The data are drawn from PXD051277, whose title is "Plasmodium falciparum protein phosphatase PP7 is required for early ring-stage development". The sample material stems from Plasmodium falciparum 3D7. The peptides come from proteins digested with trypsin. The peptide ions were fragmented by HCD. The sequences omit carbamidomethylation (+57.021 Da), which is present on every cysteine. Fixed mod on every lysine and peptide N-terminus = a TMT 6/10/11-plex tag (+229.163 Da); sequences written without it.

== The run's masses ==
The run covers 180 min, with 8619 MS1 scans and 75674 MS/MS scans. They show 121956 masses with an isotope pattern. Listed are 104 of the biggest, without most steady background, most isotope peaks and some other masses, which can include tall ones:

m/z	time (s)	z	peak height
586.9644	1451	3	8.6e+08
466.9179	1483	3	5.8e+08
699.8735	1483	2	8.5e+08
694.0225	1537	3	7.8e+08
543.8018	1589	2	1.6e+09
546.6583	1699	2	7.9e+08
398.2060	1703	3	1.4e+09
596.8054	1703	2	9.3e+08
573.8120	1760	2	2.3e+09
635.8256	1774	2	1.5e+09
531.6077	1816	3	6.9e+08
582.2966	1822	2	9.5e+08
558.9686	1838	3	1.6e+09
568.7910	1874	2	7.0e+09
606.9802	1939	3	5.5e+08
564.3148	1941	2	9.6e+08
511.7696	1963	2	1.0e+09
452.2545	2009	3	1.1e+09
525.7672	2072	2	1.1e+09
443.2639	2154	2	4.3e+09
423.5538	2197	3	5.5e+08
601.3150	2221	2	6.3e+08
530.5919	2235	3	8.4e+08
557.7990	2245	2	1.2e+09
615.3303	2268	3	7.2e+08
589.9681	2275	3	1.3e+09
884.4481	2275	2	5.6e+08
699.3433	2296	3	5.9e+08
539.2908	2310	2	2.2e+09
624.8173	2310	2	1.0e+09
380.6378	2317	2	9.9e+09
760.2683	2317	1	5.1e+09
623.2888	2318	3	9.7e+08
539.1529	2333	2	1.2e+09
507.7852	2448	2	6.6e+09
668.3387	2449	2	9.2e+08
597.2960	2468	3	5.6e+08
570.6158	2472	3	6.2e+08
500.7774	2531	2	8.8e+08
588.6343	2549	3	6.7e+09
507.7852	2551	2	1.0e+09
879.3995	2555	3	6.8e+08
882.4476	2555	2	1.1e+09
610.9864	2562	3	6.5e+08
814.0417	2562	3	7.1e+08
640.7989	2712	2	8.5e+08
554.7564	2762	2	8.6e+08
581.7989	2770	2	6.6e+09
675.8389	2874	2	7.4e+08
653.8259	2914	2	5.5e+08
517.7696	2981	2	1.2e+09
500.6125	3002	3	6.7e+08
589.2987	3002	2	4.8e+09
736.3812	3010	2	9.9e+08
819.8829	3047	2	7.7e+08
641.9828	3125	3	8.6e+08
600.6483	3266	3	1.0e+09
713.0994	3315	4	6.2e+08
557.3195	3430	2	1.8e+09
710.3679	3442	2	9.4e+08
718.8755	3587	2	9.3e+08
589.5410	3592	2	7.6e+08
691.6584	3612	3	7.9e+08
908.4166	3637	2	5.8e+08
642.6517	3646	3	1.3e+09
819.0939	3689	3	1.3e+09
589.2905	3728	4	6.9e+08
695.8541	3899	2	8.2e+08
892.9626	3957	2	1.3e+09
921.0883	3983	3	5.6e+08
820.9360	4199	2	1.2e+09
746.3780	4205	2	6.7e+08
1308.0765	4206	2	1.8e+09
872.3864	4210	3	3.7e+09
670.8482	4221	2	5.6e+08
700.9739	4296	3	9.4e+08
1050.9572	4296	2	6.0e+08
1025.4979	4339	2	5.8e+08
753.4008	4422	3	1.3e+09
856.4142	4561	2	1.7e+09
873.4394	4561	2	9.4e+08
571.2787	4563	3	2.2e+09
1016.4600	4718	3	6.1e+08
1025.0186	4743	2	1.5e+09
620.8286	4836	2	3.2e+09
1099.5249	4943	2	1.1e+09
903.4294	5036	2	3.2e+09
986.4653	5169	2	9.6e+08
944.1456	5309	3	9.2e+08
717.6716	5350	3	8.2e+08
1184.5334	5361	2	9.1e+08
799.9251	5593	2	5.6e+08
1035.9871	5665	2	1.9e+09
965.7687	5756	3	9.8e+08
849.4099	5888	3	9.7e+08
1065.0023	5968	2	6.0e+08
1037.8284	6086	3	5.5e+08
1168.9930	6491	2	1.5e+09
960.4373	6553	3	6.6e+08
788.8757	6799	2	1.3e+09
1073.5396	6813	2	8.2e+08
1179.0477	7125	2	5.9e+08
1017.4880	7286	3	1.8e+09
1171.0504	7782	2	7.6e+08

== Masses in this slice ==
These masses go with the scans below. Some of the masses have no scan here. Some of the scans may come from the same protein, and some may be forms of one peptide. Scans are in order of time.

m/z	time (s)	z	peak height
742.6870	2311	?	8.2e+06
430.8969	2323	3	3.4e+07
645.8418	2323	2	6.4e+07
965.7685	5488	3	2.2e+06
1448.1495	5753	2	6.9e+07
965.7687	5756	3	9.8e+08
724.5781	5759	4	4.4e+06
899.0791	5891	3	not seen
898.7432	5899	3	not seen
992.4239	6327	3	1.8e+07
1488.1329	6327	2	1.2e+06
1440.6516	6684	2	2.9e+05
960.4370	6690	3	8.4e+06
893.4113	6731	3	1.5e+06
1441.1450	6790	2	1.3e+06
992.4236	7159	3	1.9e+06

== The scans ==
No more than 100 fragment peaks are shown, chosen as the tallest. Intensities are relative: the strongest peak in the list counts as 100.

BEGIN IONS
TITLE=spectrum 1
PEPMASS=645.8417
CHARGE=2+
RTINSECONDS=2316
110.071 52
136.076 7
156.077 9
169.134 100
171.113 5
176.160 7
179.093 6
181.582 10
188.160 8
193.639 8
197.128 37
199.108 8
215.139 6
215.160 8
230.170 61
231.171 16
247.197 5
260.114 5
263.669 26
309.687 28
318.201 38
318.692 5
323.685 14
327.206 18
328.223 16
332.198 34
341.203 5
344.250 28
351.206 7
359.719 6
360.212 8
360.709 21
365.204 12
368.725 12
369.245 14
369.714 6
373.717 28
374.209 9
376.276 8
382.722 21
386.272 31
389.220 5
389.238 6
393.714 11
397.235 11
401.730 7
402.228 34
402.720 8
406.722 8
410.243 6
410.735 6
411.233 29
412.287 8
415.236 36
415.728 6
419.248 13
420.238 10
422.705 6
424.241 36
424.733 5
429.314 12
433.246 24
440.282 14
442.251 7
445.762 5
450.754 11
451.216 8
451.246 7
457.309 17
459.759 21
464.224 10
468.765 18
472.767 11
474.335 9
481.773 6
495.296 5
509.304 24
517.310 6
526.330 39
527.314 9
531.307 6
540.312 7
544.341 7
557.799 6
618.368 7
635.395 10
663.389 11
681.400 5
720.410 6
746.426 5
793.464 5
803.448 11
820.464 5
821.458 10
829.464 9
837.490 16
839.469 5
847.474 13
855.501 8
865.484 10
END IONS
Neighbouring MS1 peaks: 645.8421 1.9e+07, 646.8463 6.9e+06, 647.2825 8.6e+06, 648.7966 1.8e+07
Proposed sequence: RASHT[Phospho]TPVL
Confidence: probable, 85%
Other contenders: RASHTT[Phospho]PVL, unlikely, 10%
Same sequence; the site is what is uncertain.
Fragment annotation (first sequence): y2 at 231.17; y3 at 328.22; b1 at 386.27; b2 at 457.31; b3 at 544.34; b4 at 681.40; b4^2 at 341.20; b2-17 at 440.28; b3-18 at 526.33; b3-17 at 527.31; b4-18 at 663.39; b4-18^2 at 332.20; b5-98^2 at 382.72; b5-18^2 at 422.71; b6-98 at 865.48; b6-98^2 at 433.25; b7-98^2 at 481.77; b8-98^2 at 531.31; a2 at 429.31; H immonium at 110.07; tag ion at 230.17

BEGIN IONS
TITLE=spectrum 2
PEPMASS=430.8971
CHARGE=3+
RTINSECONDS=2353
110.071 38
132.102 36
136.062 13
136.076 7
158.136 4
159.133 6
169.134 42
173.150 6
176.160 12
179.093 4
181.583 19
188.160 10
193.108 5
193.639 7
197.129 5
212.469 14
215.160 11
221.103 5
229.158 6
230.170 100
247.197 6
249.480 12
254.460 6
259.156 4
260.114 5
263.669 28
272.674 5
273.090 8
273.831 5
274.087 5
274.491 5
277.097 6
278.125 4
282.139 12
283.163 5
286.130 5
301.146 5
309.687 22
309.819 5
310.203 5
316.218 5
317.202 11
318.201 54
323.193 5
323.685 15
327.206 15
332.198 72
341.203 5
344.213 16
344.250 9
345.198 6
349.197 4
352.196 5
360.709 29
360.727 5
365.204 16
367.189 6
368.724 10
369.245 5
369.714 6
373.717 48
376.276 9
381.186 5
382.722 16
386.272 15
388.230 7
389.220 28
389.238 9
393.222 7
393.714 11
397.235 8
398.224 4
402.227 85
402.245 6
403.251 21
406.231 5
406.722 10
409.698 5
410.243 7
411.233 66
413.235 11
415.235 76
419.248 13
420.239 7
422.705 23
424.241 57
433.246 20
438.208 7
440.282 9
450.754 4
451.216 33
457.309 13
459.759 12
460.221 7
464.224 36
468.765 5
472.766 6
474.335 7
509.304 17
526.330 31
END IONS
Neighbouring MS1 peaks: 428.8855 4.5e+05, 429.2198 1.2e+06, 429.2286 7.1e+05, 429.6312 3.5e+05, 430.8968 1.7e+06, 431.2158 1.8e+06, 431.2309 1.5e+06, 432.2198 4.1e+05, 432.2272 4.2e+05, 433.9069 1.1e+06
Proposed sequence: RAS[Phospho]HTTPVL
Confidence: probable, 95%
Fragment annotation: y1 at 132.10; b1 at 386.27; b1^2 at 193.64; b2 at 457.31; b2^2 at 229.16; b4^2 at 381.19; b2-17 at 440.28; b3-98 at 526.33; b3-98^2 at 263.67; b4-98^2 at 332.20; b5-98^2 at 382.72; b5-18^2 at 422.71; b6-98^2 at 433.25; H immonium at 110.07; tag ion at 230.17

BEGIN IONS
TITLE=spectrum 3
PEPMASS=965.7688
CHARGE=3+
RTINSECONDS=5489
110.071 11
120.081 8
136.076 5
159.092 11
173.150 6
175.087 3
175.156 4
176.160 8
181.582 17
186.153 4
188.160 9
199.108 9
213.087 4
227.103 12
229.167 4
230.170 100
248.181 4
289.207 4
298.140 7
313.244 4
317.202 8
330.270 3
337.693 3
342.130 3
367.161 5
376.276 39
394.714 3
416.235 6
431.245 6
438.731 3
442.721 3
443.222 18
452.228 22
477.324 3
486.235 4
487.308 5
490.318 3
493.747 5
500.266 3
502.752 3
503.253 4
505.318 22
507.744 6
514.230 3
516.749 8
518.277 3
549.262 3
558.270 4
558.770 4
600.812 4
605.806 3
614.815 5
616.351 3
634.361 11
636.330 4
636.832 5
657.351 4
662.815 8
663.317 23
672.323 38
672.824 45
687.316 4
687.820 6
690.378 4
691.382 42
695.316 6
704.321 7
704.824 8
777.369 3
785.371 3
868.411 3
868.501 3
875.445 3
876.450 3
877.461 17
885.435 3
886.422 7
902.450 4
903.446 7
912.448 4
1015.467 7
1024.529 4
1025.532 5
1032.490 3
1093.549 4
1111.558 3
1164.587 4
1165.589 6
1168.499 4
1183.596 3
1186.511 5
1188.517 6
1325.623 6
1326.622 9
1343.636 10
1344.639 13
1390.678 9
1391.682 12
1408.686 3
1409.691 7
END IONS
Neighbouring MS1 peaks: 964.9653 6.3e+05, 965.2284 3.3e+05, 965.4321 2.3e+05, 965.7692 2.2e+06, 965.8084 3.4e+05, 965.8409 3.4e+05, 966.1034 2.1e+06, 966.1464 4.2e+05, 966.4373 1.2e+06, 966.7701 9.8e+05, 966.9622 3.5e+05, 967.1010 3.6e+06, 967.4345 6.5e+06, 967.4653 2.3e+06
Proposed sequence: SNSRNDEM[Oxidation]LDPEAS[Phospho]FWGEEK
Confidence: confident, 99%
Fragment annotation: y1 at 376.28; y2 at 505.32; y3 at 634.36; y4 at 691.38; y5 at 877.46; y6 at 1024.53; b1 at 317.20; b2 at 431.25; b3 at 518.28; b4^2 at 337.69; b5^2 at 394.71; b6 at 903.45; b6^2 at 452.23; b7 at 1032.49; b7^2 at 516.75; b10^2 at 704.32; y2-18 at 487.31; y3-18 at 616.35; y7-98 at 1093.55; y8-98 at 1164.59; y10-98 at 1390.68; b3-18 at 500.27; b4-17 at 657.35; b6-18 at 885.44; b6-17 at 886.42; b6-18^2 at 443.22; b7-17 at 1015.47; b7-18^2 at 507.74; b10-64 at 1343.64; b10-18^2 at 695.32; a1 at 289.21; int(PEA) at 298.14; int(DPE) at 342.13; F immonium at 120.08; W immonium at 159.09; tag ion at 230.17; b10^2 13C at 704.82; y6 13C at 1025.53; b10-64 13C at 1344.64; y10-98 13C at 1391.68

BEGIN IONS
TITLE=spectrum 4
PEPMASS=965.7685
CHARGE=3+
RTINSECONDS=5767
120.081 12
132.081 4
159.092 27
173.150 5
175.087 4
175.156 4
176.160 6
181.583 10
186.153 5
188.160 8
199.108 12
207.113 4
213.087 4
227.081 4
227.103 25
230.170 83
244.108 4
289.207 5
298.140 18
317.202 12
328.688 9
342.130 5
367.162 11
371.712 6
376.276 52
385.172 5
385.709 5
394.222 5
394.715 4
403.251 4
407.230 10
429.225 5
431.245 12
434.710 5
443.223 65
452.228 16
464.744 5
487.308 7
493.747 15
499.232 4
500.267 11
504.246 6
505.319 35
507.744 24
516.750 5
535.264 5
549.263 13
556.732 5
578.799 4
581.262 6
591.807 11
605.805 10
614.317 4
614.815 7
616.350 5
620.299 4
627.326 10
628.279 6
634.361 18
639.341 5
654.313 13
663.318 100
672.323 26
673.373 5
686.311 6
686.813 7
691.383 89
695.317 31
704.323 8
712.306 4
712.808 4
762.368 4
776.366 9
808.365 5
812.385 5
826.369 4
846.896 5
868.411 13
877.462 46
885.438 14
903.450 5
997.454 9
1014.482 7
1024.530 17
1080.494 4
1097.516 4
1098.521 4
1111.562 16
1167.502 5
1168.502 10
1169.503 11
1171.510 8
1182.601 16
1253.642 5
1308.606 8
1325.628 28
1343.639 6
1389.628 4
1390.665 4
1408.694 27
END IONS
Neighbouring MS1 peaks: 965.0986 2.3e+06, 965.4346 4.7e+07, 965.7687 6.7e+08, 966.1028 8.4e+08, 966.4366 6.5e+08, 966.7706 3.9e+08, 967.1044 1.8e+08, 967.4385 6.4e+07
Same precursor as scan 3, but 5 min later. A modification may sit on another residue here, which would move the fragments between the two sites. Recurring here: scan 3's b1, b2, y1, y2, y3, y4, y5 and y6.
Proposed sequence: SNS[Phospho]RNDEM[Oxidation]LDPEASFWGEEK
Confidence: confident, 98%
Fragment annotation: y1 at 376.28; y2 at 505.32; y3 at 634.36; y4 at 691.38; y5 at 877.46; y6 at 1024.53; y7 at 1111.56; y8 at 1182.60; y8^2 at 591.81; y10 at 1408.69; y11^2 at 762.37; b1 at 317.20; b2 at 431.25; b7^2 at 556.73; y2-18 at 487.31; y3-18 at 616.35; y4-18 at 673.37; b3-98 at 500.27; b4-98^2 at 328.69; b5-98^2 at 385.71; b6-98 at 885.44; b6-98^2 at 443.22; b7-98 at 1014.48; b7-98^2 at 507.74; b8-98^2 at 581.26; b10-98 at 1389.63; b10-98^2 at 695.32; b12-98^2 at 808.37; a1 at 289.21; a2 at 403.25; int(PE-28) at 199.11; int(DP) at 213.09; int(PE) at 227.10; int(WG) at 244.11; int(PEA) at 298.14; int(DPE) at 342.13; int(PEAS) at 385.17; F immonium at 120.08; W immonium at 159.09; tag ion at 230.17

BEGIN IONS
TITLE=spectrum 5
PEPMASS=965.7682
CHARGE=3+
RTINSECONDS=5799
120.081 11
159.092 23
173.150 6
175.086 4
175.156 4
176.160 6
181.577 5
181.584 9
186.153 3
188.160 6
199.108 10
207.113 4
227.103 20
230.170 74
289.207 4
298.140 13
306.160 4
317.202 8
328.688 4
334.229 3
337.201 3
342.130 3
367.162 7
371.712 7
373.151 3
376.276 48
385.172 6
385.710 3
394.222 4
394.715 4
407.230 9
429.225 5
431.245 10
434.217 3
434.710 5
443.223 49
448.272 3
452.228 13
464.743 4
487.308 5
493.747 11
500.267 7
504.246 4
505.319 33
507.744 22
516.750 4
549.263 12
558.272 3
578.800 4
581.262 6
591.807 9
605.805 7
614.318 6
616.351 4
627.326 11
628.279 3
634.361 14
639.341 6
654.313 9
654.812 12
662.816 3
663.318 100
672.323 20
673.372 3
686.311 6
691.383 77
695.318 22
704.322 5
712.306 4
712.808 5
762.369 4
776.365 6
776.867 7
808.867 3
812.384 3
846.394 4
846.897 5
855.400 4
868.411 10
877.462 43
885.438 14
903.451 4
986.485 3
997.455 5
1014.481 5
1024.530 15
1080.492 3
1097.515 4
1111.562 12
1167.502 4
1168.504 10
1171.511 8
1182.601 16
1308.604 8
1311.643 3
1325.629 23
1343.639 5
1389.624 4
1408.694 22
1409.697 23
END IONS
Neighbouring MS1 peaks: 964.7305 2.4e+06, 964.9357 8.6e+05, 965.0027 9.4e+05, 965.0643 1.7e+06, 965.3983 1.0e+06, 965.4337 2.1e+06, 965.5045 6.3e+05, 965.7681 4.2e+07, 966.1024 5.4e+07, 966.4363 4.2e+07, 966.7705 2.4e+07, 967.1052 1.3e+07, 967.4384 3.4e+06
The same precursor as scan 4. Shared peaks include scan 4's y4, y5, y6, y7, y8, y8^2, y10 and y11^2.
Proposed sequence: SNS[Phospho]RNDEM[Oxidation]LDPEASFWGEEK
Confidence: confident, 98%
Fragment annotation: y1 at 376.28; y2 at 505.32; y3 at 634.36; y4 at 691.38; y5 at 877.46; y6 at 1024.53; y7 at 1111.56; y8 at 1182.60; y8^2 at 591.81; y9 at 1311.64; y10 at 1408.69; y11^2 at 762.37; b1 at 317.20; b2 at 431.25; y2-18 at 487.31; y3-18 at 616.35; y4-18 at 673.37; b3-98 at 500.27; b4-98^2 at 328.69; b5-98^2 at 385.71; b6-98 at 885.44; b6-98^2 at 443.22; b7-98 at 1014.48; b7-98^2 at 507.74; b8-98^2 at 581.26; b10-98 at 1389.62; b10-98^2 at 695.32; a1 at 289.21; int(PE-28) at 199.11; int(PE) at 227.10; int(PEA) at 298.14; int(DPE) at 342.13; int(WGE) at 373.15; int(PEAS) at 385.17; F immonium at 120.08; W immonium at 159.09; tag ion at 230.17; y10 13C at 1409.70

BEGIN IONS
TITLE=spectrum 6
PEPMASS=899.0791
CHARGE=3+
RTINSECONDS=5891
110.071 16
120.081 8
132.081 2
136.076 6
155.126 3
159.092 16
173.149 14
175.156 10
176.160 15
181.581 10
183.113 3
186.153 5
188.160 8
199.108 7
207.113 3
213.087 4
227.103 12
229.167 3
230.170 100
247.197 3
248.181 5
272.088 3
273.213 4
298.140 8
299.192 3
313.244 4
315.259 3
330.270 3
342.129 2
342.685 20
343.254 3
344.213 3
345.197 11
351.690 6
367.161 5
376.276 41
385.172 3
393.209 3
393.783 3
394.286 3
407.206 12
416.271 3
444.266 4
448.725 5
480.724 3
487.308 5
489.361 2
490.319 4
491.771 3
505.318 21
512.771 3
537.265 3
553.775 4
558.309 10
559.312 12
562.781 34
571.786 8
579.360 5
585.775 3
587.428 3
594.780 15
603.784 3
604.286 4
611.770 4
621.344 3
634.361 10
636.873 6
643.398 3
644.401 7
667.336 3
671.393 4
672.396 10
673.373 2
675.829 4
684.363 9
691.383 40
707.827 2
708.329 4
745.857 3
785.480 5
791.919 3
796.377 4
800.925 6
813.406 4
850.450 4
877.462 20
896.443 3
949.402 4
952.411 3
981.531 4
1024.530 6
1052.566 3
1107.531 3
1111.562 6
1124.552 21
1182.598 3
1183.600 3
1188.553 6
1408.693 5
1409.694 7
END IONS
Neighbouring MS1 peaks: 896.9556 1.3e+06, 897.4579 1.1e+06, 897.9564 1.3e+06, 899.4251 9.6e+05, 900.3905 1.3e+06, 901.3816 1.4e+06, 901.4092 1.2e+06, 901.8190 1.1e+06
Proposed sequence: S[Phospho]RNDEM[Oxidation]LDPEASFWGEEK via the M+1 peak
Confidence: confident, 99%
Fragment annotation: y1 at 376.28; y2 at 505.32; y3 at 634.36; y4 at 691.38; y5 at 877.46; y6 at 1024.53; y6^2 at 512.77; y7 at 1111.56; y8 at 1182.60; y10 at 1408.69; y2-18 at 487.31; y4-18 at 673.37; b4-98 at 684.36; b4-98^2 at 342.69; b5-98 at 813.41; b5-98^2 at 407.21; b6-98^2 at 480.72; b7-98^2 at 537.27; b8-98 at 1188.55; b8-98^2 at 594.78; b10-98^2 at 707.83; int(PEA) at 298.14; int(DPE) at 342.13; int(PEAS) at 385.17; F immonium at 120.08; W immonium at 159.09; tag ion at 230.17; b10-98^2 13C at 708.33; y8 13C at 1183.60; y10 13C at 1409.69

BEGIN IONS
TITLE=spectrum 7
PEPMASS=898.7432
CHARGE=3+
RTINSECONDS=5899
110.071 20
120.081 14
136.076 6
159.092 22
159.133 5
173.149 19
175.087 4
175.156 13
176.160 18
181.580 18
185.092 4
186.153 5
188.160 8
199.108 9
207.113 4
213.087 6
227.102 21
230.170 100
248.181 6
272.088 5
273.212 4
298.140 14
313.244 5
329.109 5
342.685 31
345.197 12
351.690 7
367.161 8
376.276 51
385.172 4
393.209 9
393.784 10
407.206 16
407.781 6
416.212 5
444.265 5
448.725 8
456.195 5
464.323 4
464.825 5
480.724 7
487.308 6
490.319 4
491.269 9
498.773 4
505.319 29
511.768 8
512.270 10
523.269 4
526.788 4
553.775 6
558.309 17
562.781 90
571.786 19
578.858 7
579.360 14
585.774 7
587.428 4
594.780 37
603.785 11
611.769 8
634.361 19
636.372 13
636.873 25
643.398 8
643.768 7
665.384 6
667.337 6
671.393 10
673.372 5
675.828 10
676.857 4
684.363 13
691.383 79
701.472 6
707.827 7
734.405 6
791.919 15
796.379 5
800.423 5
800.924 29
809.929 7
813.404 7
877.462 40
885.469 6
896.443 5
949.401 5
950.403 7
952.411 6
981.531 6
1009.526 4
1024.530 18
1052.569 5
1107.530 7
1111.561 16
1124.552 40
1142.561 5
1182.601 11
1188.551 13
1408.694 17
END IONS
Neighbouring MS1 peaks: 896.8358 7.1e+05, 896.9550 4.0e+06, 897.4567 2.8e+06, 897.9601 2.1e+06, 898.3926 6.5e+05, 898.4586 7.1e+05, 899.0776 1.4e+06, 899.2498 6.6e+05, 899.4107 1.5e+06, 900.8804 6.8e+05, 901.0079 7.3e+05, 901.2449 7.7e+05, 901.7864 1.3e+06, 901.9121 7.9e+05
Compared with scan 5, this peptide measures about 201.07 Da lighter. The peaks in common include scan 5's y2, y3, y4, y5, y6, y7, y8 and y10.
Proposed sequence: S[Phospho]RNDEM[Oxidation]LDPEASFWGEEK
Confidence: confident, 99%
Fragment annotation: y1 at 376.28; y2 at 505.32; y3 at 634.36; y4 at 691.38; y5 at 877.46; y6 at 1024.53; y7 at 1111.56; y8 at 1182.60; y10 at 1408.69; b5^2 at 456.20; b8^2 at 643.77; y2-18 at 487.31; y4-18 at 673.37; b4-98 at 684.36; b4-98^2 at 342.69; b5-98 at 813.40; b5-98^2 at 407.21; b6-98^2 at 480.72; b8-98 at 1188.55; b8-98^2 at 594.78; b10-98^2 at 707.83; int(PEA) at 298.14; int(PEAS) at 385.17; F immonium at 120.08; W immonium at 159.09; tag ion at 230.17

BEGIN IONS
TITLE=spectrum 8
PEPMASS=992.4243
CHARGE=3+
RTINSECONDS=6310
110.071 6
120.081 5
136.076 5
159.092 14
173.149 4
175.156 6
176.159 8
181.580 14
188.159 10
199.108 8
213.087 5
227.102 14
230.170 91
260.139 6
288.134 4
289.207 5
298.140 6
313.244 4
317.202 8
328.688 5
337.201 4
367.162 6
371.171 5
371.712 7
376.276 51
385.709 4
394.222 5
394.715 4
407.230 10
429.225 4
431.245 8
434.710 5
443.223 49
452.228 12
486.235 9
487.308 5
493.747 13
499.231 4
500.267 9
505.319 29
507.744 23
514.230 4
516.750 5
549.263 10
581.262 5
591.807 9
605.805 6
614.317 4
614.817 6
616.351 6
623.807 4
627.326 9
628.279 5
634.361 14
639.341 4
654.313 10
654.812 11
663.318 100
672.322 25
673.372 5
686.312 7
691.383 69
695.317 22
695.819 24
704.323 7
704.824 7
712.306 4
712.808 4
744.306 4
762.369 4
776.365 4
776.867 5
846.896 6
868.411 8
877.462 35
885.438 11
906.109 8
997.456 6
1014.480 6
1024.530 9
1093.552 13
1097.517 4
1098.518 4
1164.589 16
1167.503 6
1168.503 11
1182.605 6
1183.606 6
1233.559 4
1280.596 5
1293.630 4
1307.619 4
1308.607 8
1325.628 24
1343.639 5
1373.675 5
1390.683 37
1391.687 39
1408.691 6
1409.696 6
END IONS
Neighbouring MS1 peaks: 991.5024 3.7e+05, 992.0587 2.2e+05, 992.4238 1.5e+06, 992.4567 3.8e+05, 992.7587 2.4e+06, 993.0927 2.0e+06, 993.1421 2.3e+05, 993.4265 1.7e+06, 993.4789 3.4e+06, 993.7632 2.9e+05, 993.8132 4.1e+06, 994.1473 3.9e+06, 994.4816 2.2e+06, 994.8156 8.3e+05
Compared with scan 3, this peptide measures about 79.97 Da heavier. Recurring here: scan 3's b1, b2, y1, y2, y3, y4, y5 and y6. Moved by the same mass, divided by the ion's charge: scan 3's b10^2 to 744.31.
Proposed sequence: SNS[Phospho]RNDEM[Oxidation]LDPEAS[Phospho]FWGEEK
Confidence: confident, 98%
Fragment annotation: y1 at 376.28; y2 at 505.32; y3 at 634.36; y4 at 691.38; y5 at 877.46; y6 at 1024.53; b1 at 317.20; b2 at 431.25; b10^2 at 744.31; y2-18 at 487.31; y3-18 at 616.35; y4-18 at 673.37; y7-98 at 1093.55; y8-98 at 1164.59; y9-98 at 1293.63; y10-98 at 1390.68; b3-98 at 500.27; b4-98^2 at 328.69; b5-98^2 at 385.71; b6-98 at 885.44; b6-98^2 at 443.22; b7-98 at 1014.48; b7-98^2 at 507.74; b8-98^2 at 581.26; b10-98^2 at 695.32; a1 at 289.21; int(PEA) at 298.14; F immonium at 120.08; W immonium at 159.09; tag ion at 230.17; b10-98^2 13C at 695.82; y10-98 13C at 1391.69

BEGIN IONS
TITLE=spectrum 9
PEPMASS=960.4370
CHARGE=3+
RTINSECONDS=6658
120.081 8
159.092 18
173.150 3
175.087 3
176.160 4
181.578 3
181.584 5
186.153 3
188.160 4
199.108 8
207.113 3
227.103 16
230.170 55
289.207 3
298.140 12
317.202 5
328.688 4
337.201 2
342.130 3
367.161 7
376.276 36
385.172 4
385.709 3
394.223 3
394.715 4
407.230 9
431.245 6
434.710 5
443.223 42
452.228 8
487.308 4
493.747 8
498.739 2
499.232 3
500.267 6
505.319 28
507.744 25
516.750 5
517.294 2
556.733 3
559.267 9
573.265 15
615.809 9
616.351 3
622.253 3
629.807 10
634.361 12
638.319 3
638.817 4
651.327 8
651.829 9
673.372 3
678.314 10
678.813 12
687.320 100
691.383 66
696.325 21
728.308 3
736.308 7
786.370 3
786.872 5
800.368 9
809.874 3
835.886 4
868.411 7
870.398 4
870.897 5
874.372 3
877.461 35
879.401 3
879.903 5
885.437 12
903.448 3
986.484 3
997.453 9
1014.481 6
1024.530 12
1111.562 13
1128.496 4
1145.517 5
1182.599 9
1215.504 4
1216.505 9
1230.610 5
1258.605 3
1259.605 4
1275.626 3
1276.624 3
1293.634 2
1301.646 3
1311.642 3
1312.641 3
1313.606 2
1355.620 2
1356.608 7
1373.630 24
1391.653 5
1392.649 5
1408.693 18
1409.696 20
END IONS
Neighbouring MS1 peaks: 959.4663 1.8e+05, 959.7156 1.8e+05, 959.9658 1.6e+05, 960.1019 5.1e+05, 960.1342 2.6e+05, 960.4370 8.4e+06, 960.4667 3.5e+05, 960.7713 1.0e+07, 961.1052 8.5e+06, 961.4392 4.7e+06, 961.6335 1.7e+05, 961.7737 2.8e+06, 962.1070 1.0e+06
Relative to scan 5, the neutral mass is about 15.99 Da lighter. The peaks in common include scan 5's y3, y4, y5, y6, y7, y8, y9 and y10.
Proposed sequence: SNS[Phospho]RNDEMLDPEASFWGEEK
Confidence: confident, 98%
Fragment annotation: y1 at 376.28; y2 at 505.32; y3 at 634.36; y4 at 691.38; y5 at 877.46; y6 at 1024.53; y7 at 1111.56; y8 at 1182.60; y9 at 1311.64; y10 at 1408.69; b1 at 317.20; b2 at 431.25; b7^2 at 556.73; b8^2 at 622.25; b10^2 at 736.31; y2-18 at 487.31; y3-18 at 616.35; y4-18 at 673.37; y9-18 at 1293.63; y15-18^2 at 997.45; b3-98 at 500.27; b4-98^2 at 328.69; b5-98^2 at 385.71; b6-98 at 885.44; b6-98^2 at 443.22; b7-98 at 1014.48; b7-98^2 at 507.74; b8-98 at 1145.52; b8-98^2 at 573.27; b9-98 at 1258.61; b9-98^2 at 629.81; b10-98 at 1373.63; b10-98^2 at 687.32; b12-98^2 at 800.37; b13-98^2 at 835.89; b14-98^2 at 879.40; a1 at 289.21; int(PE-28) at 199.11; int(PE) at 227.10; int(PEA) at 298.14; int(DPE) at 342.13; int(PEAS) at 385.17; F immonium at 120.08; W immonium at 159.09; tag ion at 230.17; b14-98^2 13C at 879.90; b9-98 13C at 1259.61; y9 13C at 1312.64; y10 13C at 1409.70

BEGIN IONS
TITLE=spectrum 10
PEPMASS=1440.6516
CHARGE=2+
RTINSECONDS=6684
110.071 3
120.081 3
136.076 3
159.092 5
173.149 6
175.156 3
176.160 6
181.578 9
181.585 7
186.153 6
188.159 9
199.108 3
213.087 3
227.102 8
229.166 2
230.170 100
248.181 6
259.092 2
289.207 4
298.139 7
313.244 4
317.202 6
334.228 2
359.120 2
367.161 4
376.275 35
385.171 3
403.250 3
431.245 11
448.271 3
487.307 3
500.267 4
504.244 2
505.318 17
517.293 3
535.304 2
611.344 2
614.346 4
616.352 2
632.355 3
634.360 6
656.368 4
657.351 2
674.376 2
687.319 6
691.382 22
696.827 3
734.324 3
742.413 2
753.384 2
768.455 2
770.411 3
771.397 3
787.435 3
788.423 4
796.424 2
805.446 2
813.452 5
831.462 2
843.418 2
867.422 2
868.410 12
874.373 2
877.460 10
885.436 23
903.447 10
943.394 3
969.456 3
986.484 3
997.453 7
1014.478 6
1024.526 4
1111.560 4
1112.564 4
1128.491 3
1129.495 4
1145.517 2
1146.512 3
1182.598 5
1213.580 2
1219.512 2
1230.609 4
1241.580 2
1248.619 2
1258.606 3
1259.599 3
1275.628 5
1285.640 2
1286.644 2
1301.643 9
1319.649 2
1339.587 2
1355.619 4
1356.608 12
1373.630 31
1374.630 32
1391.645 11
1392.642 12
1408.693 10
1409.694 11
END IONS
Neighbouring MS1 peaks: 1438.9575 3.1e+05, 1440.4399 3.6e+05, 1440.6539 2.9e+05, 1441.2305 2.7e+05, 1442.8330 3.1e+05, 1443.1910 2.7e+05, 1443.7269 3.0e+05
Proposed sequence: SNS[Phospho]RNDEMLDPEASFWGEEK via the M+1 peak
Confidence: confident, 98%
Fragment annotation: y1 at 376.28; y2 at 505.32; y3 at 634.36; y4 at 691.38; y5 at 877.46; y6 at 1024.53; y7 at 1111.56; y8 at 1182.60; y10 at 1408.69; b1 at 317.20; b2 at 431.25; y2-18 at 487.31; y3-18 at 616.35; y15-18^2 at 997.45; b3-98 at 500.27; b4-98 at 656.37; b5-98 at 770.41; b6-98 at 885.44; b7-98 at 1014.48; b8-98 at 1145.52; b9-98 at 1258.61; b10-98 at 1373.63; b10-98^2 at 687.32; a1 at 289.21; a2 at 403.25; int(PEA) at 298.14; int(NDE) at 359.12; int(PEAS) at 385.17; F immonium at 120.08; W immonium at 159.09; tag ion at 230.17; y7 13C at 1112.56; b8-98 13C at 1146.51; b9-98 13C at 1259.60; b10-98 13C at 1374.63; y10 13C at 1409.69

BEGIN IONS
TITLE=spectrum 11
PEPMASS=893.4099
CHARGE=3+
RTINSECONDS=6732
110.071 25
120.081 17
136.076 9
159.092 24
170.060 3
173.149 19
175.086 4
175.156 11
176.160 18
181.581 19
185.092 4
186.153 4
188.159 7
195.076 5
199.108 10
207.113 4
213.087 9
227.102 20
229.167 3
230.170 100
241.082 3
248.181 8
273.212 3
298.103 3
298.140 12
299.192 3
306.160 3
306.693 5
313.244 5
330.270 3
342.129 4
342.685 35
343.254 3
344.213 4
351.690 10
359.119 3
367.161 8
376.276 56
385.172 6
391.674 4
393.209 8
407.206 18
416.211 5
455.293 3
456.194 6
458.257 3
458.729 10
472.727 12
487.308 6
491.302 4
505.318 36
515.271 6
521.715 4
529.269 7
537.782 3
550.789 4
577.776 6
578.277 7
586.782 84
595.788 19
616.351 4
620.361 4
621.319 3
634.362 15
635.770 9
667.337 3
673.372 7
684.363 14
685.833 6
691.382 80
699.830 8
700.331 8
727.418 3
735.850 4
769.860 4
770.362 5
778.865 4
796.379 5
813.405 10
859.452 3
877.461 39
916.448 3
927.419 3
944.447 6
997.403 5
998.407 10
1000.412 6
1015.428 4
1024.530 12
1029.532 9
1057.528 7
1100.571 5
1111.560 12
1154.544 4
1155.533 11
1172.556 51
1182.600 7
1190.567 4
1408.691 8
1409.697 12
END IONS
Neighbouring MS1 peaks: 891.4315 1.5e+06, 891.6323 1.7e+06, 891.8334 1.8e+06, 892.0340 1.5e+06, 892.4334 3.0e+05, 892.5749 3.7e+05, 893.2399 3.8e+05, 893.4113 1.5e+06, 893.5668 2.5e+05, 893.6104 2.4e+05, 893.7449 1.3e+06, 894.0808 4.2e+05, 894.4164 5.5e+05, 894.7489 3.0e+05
Relative to scan 7, this peptide measures about 16.00 Da lighter. Recurring here: scan 7's y2, y3, y4, y5, y6, y7, y8 and y10. Shifted by that mass, divided by the ion's charge: that scan's b8^2 to 635.77.
Proposed sequence: S[Phospho]RNDEMLDPEASFWGEEK
Confidence: confident, 99%
Fragment annotation: y1 at 376.28; y2 at 505.32; y3 at 634.36; y4 at 691.38; y5 at 877.46; y6 at 1024.53; y7 at 1111.56; y8 at 1182.60; y10 at 1408.69; b4^2 at 391.67; b5^2 at 456.19; b6^2 at 521.72; b8^2 at 635.77; y2-18 at 487.31; y3-18 at 616.35; y4-18 at 673.37; y5-18 at 859.45; b2-98 at 455.29; b4-98 at 684.36; b4-98^2 at 342.69; b5-98 at 813.41; b5-98^2 at 407.21; b6-98 at 944.45; b6-98^2 at 472.73; b7-98 at 1057.53; b7-98^2 at 529.27; b8-98 at 1172.56; b8-98^2 at 586.78; b10-98^2 at 699.83; b12-98^2 at 778.87; int(DP-28) at 185.09; int(PE-28) at 199.11; int(DP) at 213.09; int(PE) at 227.10; int(PEA) at 298.14; int(DPE) at 342.13; int(NDE) at 359.12; int(PEAS) at 385.17; F immonium at 120.08; W immonium at 159.09; tag ion at 230.17; b10-98^2 13C at 700.33; y10 13C at 1409.70

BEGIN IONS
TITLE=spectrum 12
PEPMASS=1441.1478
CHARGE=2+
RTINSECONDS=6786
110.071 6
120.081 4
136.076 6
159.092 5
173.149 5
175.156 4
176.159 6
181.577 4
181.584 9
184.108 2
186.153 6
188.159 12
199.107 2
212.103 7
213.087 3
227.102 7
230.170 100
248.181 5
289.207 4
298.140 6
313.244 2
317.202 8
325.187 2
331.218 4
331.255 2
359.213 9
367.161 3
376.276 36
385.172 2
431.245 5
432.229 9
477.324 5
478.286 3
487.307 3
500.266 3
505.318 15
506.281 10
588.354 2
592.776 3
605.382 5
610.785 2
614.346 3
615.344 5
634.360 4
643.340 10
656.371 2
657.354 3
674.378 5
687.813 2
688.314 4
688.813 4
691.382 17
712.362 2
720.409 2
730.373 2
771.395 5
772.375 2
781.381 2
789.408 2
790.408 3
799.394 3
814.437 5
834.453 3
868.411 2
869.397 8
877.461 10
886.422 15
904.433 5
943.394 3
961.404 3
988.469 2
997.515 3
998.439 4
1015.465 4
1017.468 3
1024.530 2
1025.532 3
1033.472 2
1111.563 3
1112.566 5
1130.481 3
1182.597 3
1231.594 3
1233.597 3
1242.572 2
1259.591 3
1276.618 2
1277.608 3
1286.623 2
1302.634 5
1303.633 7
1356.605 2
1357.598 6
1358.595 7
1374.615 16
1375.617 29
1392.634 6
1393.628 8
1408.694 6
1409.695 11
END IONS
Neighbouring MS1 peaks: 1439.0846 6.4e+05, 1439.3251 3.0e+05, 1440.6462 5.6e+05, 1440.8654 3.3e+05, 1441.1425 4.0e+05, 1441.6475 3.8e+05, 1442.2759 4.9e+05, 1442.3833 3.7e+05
Proposed sequence: SNS[Phospho]RN[Deamidated]DEMLDPEASFWGEEK via the M+1 peak
Confidence: probable, 85%
Other contenders: SN[Deamidated]S[Phospho]RNDEMLDPEASFWGEEK via the M+1 peak, unlikely, 5%
Fragment annotation (first sequence): y1 at 376.28; y2 at 505.32; y3 at 634.36; y4 at 691.38; y5 at 877.46; y6 at 1024.53; y7 at 1111.56; y8 at 1182.60; y10 at 1408.69; b1 at 317.20; b2 at 431.25; y2-18 at 487.31; b3-98 at 500.27; b4-98 at 656.37; b5-98 at 771.40; b6-98 at 886.42; b7-98 at 1015.47; b9-98 at 1259.59; b10-98 at 1374.62; b10-98^2 at 687.81; a1 at 289.21; int(PEA) at 298.14; int(PEAS) at 385.17; F immonium at 120.08; W immonium at 159.09; tag ion at 230.17; b10-98^2 13C at 688.31; b10-98^2 13C2 at 688.81; y6 13C at 1025.53; y7 13C at 1112.57; b10-98 13C at 1375.62; y10 13C at 1409.70

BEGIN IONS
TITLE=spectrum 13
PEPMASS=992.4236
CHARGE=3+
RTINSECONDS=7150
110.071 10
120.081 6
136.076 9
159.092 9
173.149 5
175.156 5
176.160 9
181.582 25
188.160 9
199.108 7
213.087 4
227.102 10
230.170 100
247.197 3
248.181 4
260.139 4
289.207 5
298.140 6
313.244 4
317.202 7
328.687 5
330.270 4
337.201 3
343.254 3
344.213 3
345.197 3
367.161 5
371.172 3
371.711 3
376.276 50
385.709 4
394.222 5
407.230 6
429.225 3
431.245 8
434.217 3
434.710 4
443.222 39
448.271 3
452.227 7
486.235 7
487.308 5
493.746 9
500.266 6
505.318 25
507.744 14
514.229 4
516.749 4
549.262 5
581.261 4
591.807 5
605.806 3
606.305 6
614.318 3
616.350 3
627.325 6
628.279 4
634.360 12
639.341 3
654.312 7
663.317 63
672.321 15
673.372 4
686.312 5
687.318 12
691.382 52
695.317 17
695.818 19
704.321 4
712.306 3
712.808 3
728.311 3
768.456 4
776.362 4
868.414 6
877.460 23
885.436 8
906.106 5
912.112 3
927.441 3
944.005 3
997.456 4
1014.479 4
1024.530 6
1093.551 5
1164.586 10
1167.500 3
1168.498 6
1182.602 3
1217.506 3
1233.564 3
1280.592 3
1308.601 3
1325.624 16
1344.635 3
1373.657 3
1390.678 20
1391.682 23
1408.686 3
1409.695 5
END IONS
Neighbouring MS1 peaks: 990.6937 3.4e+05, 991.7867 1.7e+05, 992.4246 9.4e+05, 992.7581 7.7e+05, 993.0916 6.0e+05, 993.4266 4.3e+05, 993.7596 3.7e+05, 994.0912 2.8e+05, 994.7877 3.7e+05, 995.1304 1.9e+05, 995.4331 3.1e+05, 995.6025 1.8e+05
The same precursor as scan 8, but 14 min later. Recurring here: that scan's b1, b2, y1, y2, y3, y4, y5 and y6.
Proposed sequence: SNS[Phospho]RNDEM[Oxidation]LDPEAS[Phospho]FWGEEK
Confidence: confident, 98%
Fragment annotation: y1 at 376.28; y2 at 505.32; y3 at 634.36; y4 at 691.38; y5 at 877.46; y6 at 1024.53; b1 at 317.20; b2 at 431.25; y2-18 at 487.31; y3-18 at 616.35; y4-18 at 673.37; y7-98 at 1093.55; y8-98 at 1164.59; y10-98 at 1390.68; b3-98 at 500.27; b4-98^2 at 328.69; b5-98^2 at 385.71; b6-98 at 885.44; b6-98^2 at 443.22; b7-98 at 1014.48; b7-98^2 at 507.74; b8-98^2 at 581.26; b10-98^2 at 695.32; a1 at 289.21; int(PEA) at 298.14; F immonium at 120.08; W immonium at 159.09; tag ion at 230.17; b10-98^2 13C at 695.82; y10-98 13C at 1391.68

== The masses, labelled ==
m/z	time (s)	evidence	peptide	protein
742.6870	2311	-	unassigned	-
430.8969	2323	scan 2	RAS[Phospho]HTTPVL	Apical membrane antigen 1 (Q7KQK5)
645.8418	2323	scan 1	RASHT[Phospho]TPVL (site uncertain)	Apical membrane antigen 1 (Q7KQK5)
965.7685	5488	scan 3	SNSRNDEM[Oxidation]LDPEAS[Phospho]FWGEEK	Apical membrane antigen 1 (Q7KQK5)
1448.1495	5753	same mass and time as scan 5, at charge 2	SNS[Phospho]RNDEM[Oxidation]LDPEASFWGEEK	Apical membrane antigen 1 (Q7KQK5)
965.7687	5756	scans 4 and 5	SNS[Phospho]RNDEM[Oxidation]LDPEASFWGEEK	Apical membrane antigen 1 (Q7KQK5)
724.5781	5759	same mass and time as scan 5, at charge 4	SNS[Phospho]RNDEM[Oxidation]LDPEASFWGEEK	Apical membrane antigen 1 (Q7KQK5)
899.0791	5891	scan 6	S[Phospho]RNDEM[Oxidation]LDPEASFWGEEK via the M+1 peak	Apical membrane antigen 1 (Q7KQK5)
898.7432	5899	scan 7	S[Phospho]RNDEM[Oxidation]LDPEASFWGEEK	Apical membrane antigen 1 (Q7KQK5)
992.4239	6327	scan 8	SNS[Phospho]RNDEM[Oxidation]LDPEAS[Phospho]FWGEEK	Apical membrane antigen 1 (Q7KQK5)
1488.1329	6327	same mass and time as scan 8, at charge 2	SNS[Phospho]RNDEM[Oxidation]LDPEAS[Phospho]FWGEEK	Apical membrane antigen 1 (Q7KQK5)
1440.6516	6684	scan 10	SNS[Phospho]RNDEMLDPEASFWGEEK via the M+1 peak	Apical membrane antigen 1 (Q7KQK5)
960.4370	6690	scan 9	SNS[Phospho]RNDEMLDPEASFWGEEK	Apical membrane antigen 1 (Q7KQK5)
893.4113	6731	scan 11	S[Phospho]RNDEMLDPEASFWGEEK	Apical membrane antigen 1 (Q7KQK5)
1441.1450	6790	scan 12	SNS[Phospho]RN[Deamidated]DEMLDPEASFWGEEK via the M+1 peak	Apical membrane antigen 1 (Q7KQK5)
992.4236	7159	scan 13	SNS[Phospho]RNDEM[Oxidation]LDPEAS[Phospho]FWGEEK	Apical membrane antigen 1 (Q7KQK5)

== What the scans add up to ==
- Scans 1, 2, 3, 4, 5, 6, 7, 8, 9, 10, 11, 12 and 13: 3 peptides of Apical membrane antigen 1 (PF3D7_1133400, Q7KQK5). These scans cover residues 588-616 of its 622 residues.